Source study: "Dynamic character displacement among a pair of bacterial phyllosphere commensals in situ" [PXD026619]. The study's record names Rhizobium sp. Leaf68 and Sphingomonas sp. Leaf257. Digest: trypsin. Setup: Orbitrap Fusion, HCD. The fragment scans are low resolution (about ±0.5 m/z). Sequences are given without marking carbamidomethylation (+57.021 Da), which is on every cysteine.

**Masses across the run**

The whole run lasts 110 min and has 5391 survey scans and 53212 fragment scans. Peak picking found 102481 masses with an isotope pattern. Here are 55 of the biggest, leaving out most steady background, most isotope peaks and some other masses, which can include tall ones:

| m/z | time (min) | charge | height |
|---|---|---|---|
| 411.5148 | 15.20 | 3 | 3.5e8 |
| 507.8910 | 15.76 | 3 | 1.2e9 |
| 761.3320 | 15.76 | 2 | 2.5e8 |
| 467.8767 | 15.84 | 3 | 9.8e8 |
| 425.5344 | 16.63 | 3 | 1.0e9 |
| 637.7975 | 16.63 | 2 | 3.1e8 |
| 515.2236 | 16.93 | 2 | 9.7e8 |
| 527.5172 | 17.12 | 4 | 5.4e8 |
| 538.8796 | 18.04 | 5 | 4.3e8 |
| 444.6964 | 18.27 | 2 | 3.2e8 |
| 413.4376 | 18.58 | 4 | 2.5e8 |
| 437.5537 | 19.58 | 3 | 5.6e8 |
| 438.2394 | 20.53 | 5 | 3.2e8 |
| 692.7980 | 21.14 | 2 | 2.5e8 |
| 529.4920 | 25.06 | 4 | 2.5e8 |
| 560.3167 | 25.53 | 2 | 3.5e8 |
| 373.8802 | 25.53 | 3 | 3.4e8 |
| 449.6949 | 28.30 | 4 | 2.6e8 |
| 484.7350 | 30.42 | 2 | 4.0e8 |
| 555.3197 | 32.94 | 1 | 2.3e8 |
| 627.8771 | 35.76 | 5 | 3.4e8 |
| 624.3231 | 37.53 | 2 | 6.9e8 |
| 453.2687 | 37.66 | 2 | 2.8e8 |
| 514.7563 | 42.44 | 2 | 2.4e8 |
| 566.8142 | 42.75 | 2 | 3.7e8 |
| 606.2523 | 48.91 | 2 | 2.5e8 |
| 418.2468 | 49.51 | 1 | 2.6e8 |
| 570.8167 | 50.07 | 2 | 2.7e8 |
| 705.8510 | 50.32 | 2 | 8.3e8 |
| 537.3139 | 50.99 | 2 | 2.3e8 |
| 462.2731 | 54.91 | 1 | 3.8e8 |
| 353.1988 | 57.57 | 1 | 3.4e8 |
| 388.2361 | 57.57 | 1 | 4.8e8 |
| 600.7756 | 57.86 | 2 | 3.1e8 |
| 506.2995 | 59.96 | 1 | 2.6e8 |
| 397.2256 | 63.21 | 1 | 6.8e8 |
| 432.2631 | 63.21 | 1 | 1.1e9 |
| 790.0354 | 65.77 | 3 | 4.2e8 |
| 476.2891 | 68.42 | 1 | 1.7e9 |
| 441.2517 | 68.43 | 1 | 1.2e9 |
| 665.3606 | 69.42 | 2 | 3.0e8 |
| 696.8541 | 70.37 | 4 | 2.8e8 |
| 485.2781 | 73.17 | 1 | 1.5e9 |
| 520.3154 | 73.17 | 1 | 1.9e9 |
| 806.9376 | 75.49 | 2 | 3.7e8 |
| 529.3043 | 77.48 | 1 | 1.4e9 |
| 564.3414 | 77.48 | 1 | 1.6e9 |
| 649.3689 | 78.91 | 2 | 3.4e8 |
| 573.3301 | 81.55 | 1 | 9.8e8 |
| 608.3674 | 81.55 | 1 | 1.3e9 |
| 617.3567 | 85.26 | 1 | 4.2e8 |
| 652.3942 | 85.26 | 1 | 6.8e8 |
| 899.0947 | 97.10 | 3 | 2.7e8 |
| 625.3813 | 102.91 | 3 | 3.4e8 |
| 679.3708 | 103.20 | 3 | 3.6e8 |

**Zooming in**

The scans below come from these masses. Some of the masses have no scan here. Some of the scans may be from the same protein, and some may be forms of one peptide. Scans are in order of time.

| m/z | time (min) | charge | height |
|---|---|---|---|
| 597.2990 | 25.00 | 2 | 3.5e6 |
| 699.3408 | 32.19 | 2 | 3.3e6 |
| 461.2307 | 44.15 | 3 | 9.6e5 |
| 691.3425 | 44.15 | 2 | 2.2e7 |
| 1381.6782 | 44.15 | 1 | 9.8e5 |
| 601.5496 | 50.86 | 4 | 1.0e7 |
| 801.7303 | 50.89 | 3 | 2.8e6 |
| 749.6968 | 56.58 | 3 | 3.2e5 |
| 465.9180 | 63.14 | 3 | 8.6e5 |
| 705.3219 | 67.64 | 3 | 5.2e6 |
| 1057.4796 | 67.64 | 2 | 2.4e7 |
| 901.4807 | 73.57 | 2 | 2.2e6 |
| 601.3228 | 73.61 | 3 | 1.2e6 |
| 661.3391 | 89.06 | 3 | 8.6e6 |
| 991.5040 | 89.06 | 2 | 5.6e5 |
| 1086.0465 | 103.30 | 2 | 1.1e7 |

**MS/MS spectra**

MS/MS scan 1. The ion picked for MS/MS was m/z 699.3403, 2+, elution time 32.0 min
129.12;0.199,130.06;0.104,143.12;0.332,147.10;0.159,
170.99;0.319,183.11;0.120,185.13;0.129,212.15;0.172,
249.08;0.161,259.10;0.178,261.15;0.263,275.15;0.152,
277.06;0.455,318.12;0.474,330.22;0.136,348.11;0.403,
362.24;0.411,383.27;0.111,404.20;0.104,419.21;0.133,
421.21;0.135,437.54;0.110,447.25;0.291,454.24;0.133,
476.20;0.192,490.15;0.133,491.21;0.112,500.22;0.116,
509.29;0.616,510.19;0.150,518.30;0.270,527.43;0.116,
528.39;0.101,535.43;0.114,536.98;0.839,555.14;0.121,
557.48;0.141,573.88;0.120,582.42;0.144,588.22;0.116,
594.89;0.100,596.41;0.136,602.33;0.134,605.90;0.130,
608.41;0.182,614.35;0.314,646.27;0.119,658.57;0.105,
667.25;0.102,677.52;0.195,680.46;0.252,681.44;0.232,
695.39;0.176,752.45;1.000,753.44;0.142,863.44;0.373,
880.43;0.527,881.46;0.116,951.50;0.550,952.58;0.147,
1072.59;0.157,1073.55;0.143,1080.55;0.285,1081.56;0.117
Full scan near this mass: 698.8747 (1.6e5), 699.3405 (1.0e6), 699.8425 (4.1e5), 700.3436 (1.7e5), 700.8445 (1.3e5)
Marked peaks: y1 +K (147.10), y2 +N (261.15), y3 +T (362.24), y4 +F (509.29), y5 +V (608.41), y6 +S (695.39), y6++ (348.11), y7 +G (752.45), y8 +Q (880.43), y9 +A (951.50), y10 +E (1080.55), y11++ +M[Oxidation] (614.35), b2 +AV (170.99), b3 +M[Oxidation] (318.12), b4 +E (447.25), b5 +A (518.30), b6 +Q (646.27), y1-H2O (129.12), y8-NH3 (863.44), b5-H2O (500.22), a2 (143.12), a4 (419.21), y4 M+1 (510.19), y7 M+1 (753.44), y8 M+1 (881.46), y9 M+1 (952.58), y10 M+1 (1081.56)
Putative IDs:
1) AVM[Oxidation]EAQGSVFTNK (secure)

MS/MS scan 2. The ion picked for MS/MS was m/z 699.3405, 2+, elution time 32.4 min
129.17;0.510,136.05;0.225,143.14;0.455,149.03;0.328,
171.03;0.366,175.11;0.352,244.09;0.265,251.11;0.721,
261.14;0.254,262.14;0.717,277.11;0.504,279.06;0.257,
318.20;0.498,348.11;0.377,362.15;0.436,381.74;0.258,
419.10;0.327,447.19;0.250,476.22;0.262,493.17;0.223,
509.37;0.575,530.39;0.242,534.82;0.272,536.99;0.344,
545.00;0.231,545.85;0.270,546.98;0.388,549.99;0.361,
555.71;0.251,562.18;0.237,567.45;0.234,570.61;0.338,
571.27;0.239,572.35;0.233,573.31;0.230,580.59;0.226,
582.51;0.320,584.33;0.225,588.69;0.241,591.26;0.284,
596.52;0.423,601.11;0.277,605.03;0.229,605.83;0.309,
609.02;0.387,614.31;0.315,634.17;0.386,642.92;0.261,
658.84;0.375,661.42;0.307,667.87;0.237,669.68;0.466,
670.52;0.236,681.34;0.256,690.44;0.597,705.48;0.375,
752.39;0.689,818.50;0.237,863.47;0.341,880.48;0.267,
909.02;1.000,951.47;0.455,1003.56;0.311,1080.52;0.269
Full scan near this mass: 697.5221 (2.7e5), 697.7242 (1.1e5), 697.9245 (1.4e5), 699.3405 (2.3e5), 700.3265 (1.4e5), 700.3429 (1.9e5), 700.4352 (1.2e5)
Same precursor as scan 1 and at about the same time. Shared peaks include scan 1's y3, y4, y6++, y7, y8, y9, y10 and y11++.
Marked peaks: y2 +NK (261.14), y3 +T (362.15), y4 +F (509.37), y6++ +SV (348.11), y7 +G (752.39), y8 +Q (880.48), y9 +A (951.47), y9++ (476.22), y10 +E (1080.52), y11++ +M[Oxidation] (614.31), b2 +AV (171.03), b3 +M[Oxidation] (318.20), b4 +E (447.19), y1-H2O (129.17), y2-NH3 (244.09), y5-NH3 (591.26), a2 (143.14), parent-H2O++ (690.44)
Putative IDs:
1) AVM[Oxidation]EAQGSVFTNK (secure)

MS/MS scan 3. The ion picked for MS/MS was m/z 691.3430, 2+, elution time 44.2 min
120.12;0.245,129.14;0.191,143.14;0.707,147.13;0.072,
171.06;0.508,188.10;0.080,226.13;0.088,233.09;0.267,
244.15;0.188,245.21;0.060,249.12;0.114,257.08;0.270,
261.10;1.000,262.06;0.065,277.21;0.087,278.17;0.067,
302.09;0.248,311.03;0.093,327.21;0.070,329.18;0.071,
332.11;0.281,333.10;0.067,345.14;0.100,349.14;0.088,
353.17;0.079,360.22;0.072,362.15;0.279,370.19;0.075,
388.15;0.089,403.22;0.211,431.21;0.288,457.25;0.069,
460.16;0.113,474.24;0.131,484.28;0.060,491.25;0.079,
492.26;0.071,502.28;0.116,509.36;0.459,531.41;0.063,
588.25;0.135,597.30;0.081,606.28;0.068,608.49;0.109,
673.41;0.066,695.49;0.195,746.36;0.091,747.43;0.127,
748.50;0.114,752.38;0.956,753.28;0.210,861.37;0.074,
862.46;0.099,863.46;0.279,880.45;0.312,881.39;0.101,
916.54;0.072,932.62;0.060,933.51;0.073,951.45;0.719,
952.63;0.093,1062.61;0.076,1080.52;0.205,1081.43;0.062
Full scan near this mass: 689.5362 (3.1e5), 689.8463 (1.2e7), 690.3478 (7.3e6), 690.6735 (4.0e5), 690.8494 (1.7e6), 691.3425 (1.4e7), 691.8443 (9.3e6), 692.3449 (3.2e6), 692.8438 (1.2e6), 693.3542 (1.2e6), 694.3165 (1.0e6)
Compared with scan 1, this peptide measures about 15.99 Da lighter. Recurring here: scan 1's y2, y3, y4, y6, y7, y8, y9 and y10. Shifted by that mass, divided by the ion's charge: that scan's b3 to 302.09, b4 to 431.21, b5 to 502.28, y11++ to 606.28.
Marked peaks: y1 +K (147.13), y2 +N (261.10), y3 +T (362.15), y4 +F (509.36), y6 +SV (695.49), y7 +G (752.38), y8 +Q (880.45), y9 +A (951.45), y10 +E (1080.52), y11++ +M (606.28), b2 +AV (171.06), b3 +M (302.09), b4 +E (431.21), b5 +A (502.28), y1-H2O (129.14), y2-NH3 (244.15), y3-NH3 (345.14), y4-H2O (491.25), y8-H2O (862.46), y8-NH3 (863.46), y9-H2O (933.51), y10-H2O (1062.61), y11-H2O++ (597.30), b5-H2O (484.28), a2 (143.14), a4 (403.22), a5 (474.24), a8 (746.36), immonium F (120.12), y7 M+1 (753.28), y8 M+1 (881.39), y9 M+1 (952.63), y10 M+1 (1081.43)
Putative IDs:
1) AVMEAQGSVFTNK (secure)

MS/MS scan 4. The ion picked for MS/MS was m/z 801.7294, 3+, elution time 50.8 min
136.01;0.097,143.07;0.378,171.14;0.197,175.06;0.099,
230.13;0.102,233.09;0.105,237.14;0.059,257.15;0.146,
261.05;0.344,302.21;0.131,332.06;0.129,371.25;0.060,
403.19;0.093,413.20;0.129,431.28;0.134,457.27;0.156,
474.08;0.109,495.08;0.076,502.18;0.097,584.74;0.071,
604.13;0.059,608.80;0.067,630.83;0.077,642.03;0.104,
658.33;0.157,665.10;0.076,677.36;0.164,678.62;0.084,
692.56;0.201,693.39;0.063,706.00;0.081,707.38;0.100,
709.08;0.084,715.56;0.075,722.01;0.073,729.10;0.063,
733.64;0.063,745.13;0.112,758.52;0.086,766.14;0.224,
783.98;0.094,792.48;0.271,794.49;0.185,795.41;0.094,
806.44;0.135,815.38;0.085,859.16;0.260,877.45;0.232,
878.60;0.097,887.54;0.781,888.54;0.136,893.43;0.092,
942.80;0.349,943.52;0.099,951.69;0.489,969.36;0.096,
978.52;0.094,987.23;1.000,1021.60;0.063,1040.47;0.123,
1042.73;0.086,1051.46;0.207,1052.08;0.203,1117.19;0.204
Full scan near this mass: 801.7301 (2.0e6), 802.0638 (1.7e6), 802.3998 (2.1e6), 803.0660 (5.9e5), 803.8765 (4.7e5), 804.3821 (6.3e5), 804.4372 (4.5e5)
Against scan 3, the neutral mass is about 1021.49 Da heavier. Recurring here: scan 3's b2, b3, b4 and b5. Shifted by that mass, divided by the ion's charge: that scan's y11++ to 1117.19 (y20++ here).
Marked peaks: y1 +R (175.06), y4 +PGK (457.27), y6 +GY (677.36), y7 +E (806.44), y8 +A (877.45), y9 +Y (1040.47), y10++ +K (584.74), y11++ +N (642.03), y12++ +T (692.56), y13++ +F (766.14), y14++ +V (815.38), y15++ +S (859.16), y16++ +G (887.54), y17++ +Q (951.69), y18++ +A (987.23), y20++ +ME (1117.19), b2 +AV (171.14), b3 +M (302.21), b4 +E (431.28), b5 +A (502.18), b4-H2O (413.20), a2 (143.07), a4 (403.19), y19++ or b20++ (1051.46), immonium Y (136.01), y8 M+1 (878.60)
Putative IDs:
1) AVMEAQGSVFTNKYAEGYPGKR (secure)

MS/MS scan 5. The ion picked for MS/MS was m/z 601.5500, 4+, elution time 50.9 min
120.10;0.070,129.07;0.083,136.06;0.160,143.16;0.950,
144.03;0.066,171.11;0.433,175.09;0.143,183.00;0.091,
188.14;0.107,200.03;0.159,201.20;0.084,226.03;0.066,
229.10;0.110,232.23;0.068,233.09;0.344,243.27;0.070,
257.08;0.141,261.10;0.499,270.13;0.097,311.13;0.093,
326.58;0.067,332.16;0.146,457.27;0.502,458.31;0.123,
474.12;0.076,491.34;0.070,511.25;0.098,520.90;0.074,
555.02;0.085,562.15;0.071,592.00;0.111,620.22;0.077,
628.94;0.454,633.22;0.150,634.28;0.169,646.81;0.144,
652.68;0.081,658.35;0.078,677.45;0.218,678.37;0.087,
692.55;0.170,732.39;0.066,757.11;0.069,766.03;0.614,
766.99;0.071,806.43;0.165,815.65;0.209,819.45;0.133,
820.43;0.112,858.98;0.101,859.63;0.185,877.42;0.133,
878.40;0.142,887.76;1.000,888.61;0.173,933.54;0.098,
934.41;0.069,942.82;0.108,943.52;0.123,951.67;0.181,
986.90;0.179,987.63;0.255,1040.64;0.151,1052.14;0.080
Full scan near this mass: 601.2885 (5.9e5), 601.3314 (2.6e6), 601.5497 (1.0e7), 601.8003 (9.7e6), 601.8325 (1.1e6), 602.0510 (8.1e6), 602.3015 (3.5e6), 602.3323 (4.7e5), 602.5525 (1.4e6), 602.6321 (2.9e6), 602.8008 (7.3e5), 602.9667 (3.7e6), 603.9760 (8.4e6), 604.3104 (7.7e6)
Same neutral mass as scan 4, at another charge and at about the same time. Recurring here: scan 4's y9, y12++, y13++, y14++, y15++, y16++, y17++ and y18++.
Marked peaks: y1 +R (175.09), y4 +PGK (457.27), y4++ (229.10), y5 +Y (620.22), y6 +G (677.45), y7 +E (806.43), y8 +A (877.42), y9 +Y (1040.64), y9++ (520.90), y12++ +TNK (692.55), y13++ +F (766.03), y14++ +V (815.65), y15++ +S (858.98), y16++ +G (887.76), y16+++ (592.00), y17++ +Q (951.67), y18++ +A (986.90), y18+++ (658.35), b2 +AV (171.11), y13-H2O++ (757.11), y16-H2O++ (878.40), a2 (143.16), immonium F (120.10), immonium Y (136.06), y4 M+1 (458.31), y6 M+1 (678.37)
Putative IDs:
1) AVMEAQGSVFTNKYAEGYPGKR (secure)

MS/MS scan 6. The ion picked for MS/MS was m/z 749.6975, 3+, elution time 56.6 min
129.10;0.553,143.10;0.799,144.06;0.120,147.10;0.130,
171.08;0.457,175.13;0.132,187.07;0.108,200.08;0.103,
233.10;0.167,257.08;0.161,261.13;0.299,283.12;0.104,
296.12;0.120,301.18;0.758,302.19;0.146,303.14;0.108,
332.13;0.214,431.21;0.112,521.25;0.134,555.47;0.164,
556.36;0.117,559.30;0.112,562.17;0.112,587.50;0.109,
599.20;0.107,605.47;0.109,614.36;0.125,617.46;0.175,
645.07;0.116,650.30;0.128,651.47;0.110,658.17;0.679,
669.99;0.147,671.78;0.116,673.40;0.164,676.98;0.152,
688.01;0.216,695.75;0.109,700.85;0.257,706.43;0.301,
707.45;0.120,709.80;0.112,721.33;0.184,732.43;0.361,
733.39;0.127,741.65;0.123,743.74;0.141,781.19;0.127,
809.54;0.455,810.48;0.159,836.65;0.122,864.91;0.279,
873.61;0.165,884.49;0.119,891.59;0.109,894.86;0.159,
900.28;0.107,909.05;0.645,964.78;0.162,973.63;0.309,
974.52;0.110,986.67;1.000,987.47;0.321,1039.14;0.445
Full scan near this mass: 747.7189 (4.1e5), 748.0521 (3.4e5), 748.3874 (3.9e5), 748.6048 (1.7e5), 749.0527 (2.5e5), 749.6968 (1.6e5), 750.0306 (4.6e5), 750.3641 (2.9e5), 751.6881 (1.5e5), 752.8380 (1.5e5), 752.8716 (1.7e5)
Compared with scan 4, the neutral mass is about 156.10 Da lighter. Shared peaks include that scan's b2 and b4. Shifted by that mass: that scan's y4 to 301.18 (y3 here), y6 to 521.25 (y5 here), y7 to 650.30 (y6 here), y8 to 721.33 (y7 here), y9 to 884.49 (y8 here).
Marked peaks: y1 +K (147.10), y3 +PG (301.18), y5 +GY (521.25), y6 +E (650.30), y7 +A (721.33), y8 +Y (884.49), y11++ +TNK (614.36), y12++ +F (688.01), y14++ +SV (781.19), y15++ +G (809.54), y17++ +AQ (909.05), y18++ +E (973.63), y19++ +M (1039.14), b2 +AV (171.08), b4 +ME (431.21), y1-H2O (129.10), y2-NH3 (187.07), y3-H2O (283.12), a2 (143.10), y16++ or b9 (873.61), parent-H2O+++ (743.74)
Putative IDs:
1) AVMEAQGSVFTNKYAEGYPGK (secure)

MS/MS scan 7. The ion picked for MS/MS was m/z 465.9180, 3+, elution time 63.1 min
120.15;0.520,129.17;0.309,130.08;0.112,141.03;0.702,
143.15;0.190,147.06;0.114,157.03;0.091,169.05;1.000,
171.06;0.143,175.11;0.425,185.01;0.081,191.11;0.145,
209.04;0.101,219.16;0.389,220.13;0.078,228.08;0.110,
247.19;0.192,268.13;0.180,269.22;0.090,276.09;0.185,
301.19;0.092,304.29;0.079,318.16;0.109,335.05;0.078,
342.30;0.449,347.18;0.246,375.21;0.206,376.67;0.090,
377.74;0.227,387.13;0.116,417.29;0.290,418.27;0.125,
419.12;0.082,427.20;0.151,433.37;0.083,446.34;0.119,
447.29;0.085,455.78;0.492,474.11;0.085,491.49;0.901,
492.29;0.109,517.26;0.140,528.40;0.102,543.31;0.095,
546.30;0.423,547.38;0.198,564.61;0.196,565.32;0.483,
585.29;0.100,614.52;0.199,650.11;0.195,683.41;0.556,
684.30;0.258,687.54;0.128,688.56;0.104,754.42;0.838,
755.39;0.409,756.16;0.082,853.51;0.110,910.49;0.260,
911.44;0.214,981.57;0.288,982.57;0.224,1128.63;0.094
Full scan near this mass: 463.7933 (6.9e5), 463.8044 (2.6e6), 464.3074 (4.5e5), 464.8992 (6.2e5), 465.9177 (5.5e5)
Marked peaks: y1 +R (175.11), y3 +LE (417.29), y4 +E (546.30), y5 +H (683.41), y5++ (342.30), y6 +A (754.42), y6++ (377.74), y7 +V (853.51), y7++ (427.20), y8 +G (910.49), y8++ (455.78), y9 +A (981.57), y9++ (491.49), y10 +F (1128.63), y11++ +V (614.52), y12++ +A (650.11), b2 +PA (169.05), b3 +V (268.13), b6 +FAG (543.31), a2 (141.03), immonium F (120.15), y4 M+1 (547.38), y5 M+1 (684.30), y6 M+1 (755.39), y9 M+1 (982.57)
Putative IDs:
1) PAVFAGVAHELER (secure)

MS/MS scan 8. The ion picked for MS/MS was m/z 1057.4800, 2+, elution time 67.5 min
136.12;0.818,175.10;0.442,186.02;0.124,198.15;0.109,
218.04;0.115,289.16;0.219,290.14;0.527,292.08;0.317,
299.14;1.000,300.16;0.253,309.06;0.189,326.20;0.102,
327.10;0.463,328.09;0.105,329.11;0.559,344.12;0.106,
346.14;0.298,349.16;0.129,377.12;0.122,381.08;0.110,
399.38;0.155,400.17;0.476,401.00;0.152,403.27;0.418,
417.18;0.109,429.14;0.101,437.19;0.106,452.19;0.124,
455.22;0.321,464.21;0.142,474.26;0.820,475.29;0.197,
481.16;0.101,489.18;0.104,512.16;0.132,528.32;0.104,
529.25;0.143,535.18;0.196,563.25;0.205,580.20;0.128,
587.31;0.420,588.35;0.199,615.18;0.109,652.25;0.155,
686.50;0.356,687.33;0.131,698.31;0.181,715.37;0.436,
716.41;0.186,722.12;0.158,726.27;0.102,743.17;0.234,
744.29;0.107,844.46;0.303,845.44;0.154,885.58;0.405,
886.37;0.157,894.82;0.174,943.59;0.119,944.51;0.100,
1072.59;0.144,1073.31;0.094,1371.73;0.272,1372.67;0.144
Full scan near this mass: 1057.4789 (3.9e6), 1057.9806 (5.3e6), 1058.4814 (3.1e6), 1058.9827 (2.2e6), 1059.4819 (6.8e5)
Marked peaks: y1 +R (175.10), y2 +D (290.14), y3 +I (403.27), y4 +A (474.26), y5 +L (587.31), y6 +Q (715.37), y7 +E (844.46), y8 +V (943.59), y9 +E (1072.59), y12 +PSD (1371.73), y12++ (686.50), y13++ +A (722.12), b2 +YY (327.10), b3 +Q (455.22), b4 +G (512.16), b6 +CA (743.17), y6-NH3 (698.31), y16-H2O++ (885.58), b2-H2O (309.06), b3-H2O (437.19), b6-NH3 (726.27), a2 (299.14), y4 M+1 (475.29), y5 M+1 (588.35), y6 M+1 (716.41), b6 M+1 (744.29), y7 M+1 (845.44), y12 M+1 (1372.67)
Putative IDs:
1) YYQGCAPSDEVEQLAIDR (secure)

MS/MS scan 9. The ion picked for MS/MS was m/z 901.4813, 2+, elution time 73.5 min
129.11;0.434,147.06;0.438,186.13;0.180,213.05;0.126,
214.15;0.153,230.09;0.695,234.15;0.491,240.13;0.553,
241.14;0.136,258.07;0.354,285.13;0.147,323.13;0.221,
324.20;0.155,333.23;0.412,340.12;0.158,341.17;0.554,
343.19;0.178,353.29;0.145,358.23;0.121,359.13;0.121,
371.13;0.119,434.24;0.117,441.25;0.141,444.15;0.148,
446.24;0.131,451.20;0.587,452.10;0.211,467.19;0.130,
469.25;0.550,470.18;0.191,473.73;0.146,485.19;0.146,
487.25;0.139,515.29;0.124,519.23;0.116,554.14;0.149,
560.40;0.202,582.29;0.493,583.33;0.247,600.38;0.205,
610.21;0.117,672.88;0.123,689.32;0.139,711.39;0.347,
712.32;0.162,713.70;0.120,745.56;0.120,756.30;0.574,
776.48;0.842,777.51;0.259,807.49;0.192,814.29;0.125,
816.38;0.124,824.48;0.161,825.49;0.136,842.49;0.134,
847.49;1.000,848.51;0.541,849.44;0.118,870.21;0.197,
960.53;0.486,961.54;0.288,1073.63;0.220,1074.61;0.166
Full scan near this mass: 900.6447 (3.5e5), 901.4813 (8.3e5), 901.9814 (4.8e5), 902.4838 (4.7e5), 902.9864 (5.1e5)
Marked peaks: y1 +K (147.06), y2 +S (234.15), y3 +V (333.23), y4 +I (446.24), y5 +N (560.40), y6 +E (689.32), y7 +S (776.48), y8 +A (847.49), y9 +I (960.53), y10 +L (1073.63), b2 +EQ (258.07), b3 +T (359.13), b4 +Q (487.25), b5 +I (600.38), b7 +EL (842.49), y1-H2O (129.11), b2-H2O (240.13), b3-H2O (341.17), b4-H2O (469.25), b5-H2O (582.29), b6-H2O (711.39), b7-H2O (824.48), a2 (230.09), y7 M+1 (777.51), y8 M+1 (848.51), y9 M+1 (961.54), y10 M+1 (1074.61)
Putative IDs:
1) EQTQIELIASENIVSK (secure)

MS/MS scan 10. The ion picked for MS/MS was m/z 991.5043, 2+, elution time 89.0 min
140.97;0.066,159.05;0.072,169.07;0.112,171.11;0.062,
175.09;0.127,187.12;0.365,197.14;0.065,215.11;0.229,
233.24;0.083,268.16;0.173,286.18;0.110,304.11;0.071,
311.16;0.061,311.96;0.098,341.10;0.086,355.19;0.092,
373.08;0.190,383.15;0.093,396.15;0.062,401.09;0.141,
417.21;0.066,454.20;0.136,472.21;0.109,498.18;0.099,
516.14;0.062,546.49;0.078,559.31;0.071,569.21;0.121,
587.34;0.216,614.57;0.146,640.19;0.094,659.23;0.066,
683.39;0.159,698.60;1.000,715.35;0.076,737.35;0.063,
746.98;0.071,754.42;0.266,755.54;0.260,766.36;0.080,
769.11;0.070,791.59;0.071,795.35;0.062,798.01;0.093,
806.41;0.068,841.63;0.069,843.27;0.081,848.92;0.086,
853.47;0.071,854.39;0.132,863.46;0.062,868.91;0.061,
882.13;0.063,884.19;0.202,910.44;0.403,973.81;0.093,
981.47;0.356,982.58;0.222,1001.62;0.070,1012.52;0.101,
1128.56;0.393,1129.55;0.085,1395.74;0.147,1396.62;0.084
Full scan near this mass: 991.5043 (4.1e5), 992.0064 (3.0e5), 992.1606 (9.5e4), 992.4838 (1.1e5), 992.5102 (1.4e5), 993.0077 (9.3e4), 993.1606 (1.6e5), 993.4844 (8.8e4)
Compared with scan 7, this peptide measures about 586.26 Da heavier. The peaks in common include that scan's y3, y5, y6, y7, y8, y9, y10 and y11++. Moved by the same mass: that scan's b3 to 854.39 (b9 here), b6 to 1129.55 (b12 here).
Marked peaks: y1 +R (175.09), y2 +E (304.11), y3 +L (417.21), y5 +HE (683.39), y6 +A (754.42), y7 +V (853.47), y8 +G (910.44), y9 +A (981.47), y10 +F (1128.56), y11++ +V (614.57), y13 +PA (1395.74), y13++ (698.60), y15++ +AD (791.59), y16++ +D (848.92), b2 +TL (215.11), b3 +A (286.18), b4 +D (401.09), b5 +A (472.21), b6 +D (587.34), b9 +PAV (854.39), b10 +F (1001.62), b12 +AG (1129.55), y14-H2O++ (746.98), b2-H2O (197.14), b3-H2O (268.16), b4-H2O (383.15), b5-H2O (454.20), b6-H2O (569.21), a2 (187.12), a6 (559.31), y13 M+1 (1396.62)
Putative IDs:
1) TLADADPAVFAGVAHELER (secure)

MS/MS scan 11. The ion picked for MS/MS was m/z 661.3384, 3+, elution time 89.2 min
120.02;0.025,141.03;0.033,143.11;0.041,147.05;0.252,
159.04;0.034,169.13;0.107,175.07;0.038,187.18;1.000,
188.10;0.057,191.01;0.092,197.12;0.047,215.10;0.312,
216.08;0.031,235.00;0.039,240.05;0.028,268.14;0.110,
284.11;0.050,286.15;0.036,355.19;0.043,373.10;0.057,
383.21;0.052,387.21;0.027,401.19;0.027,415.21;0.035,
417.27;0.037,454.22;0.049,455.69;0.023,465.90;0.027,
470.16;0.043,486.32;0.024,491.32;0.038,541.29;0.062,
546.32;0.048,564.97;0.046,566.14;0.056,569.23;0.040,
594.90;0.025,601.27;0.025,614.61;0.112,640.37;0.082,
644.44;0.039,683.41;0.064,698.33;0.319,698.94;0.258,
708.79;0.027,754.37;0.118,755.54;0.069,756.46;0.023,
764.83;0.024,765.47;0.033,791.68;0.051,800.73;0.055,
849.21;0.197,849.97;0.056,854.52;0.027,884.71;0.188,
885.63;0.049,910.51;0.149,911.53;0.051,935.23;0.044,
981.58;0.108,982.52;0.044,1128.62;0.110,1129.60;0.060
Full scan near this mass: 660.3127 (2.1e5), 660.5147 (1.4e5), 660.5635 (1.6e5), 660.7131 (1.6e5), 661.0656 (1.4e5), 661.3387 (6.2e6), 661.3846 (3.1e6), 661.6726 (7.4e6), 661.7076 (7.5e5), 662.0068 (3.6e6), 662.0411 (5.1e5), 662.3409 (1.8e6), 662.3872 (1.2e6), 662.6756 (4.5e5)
The same neutral mass as scan 10, in a different charge state and at about the same time. Recurring here: that scan's y6, y8, y9, y10, y11++, y13++, y15++ and y16++.
Marked peaks: y1 +R (175.07), y3 +LE (417.27), y4 +E (546.32), y5 +H (683.41), y6 +A (754.37), y8 +GV (910.51), y9 +A (981.58), y9++ (491.32), y10 +F (1128.62), y10++ (564.97), y11++ +V (614.61), y13++ +PA (698.33), y15++ +AD (791.68), y16++ +D (849.21), y17++ +A (884.71), b2 +TL (215.10), b4 +AD (401.19), b9 (854.52), b2-H2O (197.12), b3-H2O (268.14), b4-H2O (383.21), b5-H2O (454.22), a2 (187.18), immonium F (120.02), y8 M+1 (911.53), y9 M+1 (982.52)
Putative IDs:
1) TLADADPAVFAGVAHELER (secure)

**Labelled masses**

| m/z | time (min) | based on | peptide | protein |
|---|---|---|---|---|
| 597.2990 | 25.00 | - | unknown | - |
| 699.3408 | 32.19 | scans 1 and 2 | AVM[Oxidation]EAQGSVFTNK | glyA |
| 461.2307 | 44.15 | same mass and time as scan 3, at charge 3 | AVMEAQGSVFTNK | glyA |
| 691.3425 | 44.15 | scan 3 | AVMEAQGSVFTNK | glyA |
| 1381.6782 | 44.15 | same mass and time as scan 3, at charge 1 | AVMEAQGSVFTNK | glyA |
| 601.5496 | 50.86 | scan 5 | AVMEAQGSVFTNKYAEGYPGKR | glyA |
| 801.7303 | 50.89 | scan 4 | AVMEAQGSVFTNKYAEGYPGKR | glyA |
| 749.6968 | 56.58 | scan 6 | AVMEAQGSVFTNKYAEGYPGK | glyA |
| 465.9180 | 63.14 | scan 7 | PAVFAGVAHELER | glyA |
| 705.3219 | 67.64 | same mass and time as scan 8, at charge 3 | YYQGCAPSDEVEQLAIDR | glyA |
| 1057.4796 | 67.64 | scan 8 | YYQGCAPSDEVEQLAIDR | glyA |
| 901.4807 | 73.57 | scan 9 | EQTQIELIASENIVSK | glyA |
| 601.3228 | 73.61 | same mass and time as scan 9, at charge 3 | EQTQIELIASENIVSK | glyA |
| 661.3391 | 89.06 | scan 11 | TLADADPAVFAGVAHELER | glyA |
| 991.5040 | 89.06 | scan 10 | TLADADPAVFAGVAHELER | glyA |
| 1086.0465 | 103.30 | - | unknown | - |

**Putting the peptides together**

- Scans 1, 2, 3, 4, 5, 6, 7, 8, 9, 10 and 11: 7 peptides of Serine hydroxymethyltransferase (glyA, A0A7Y7QY00, Sphingomonas sanguinis). These scans cover residues 16-90 of its 432 residues.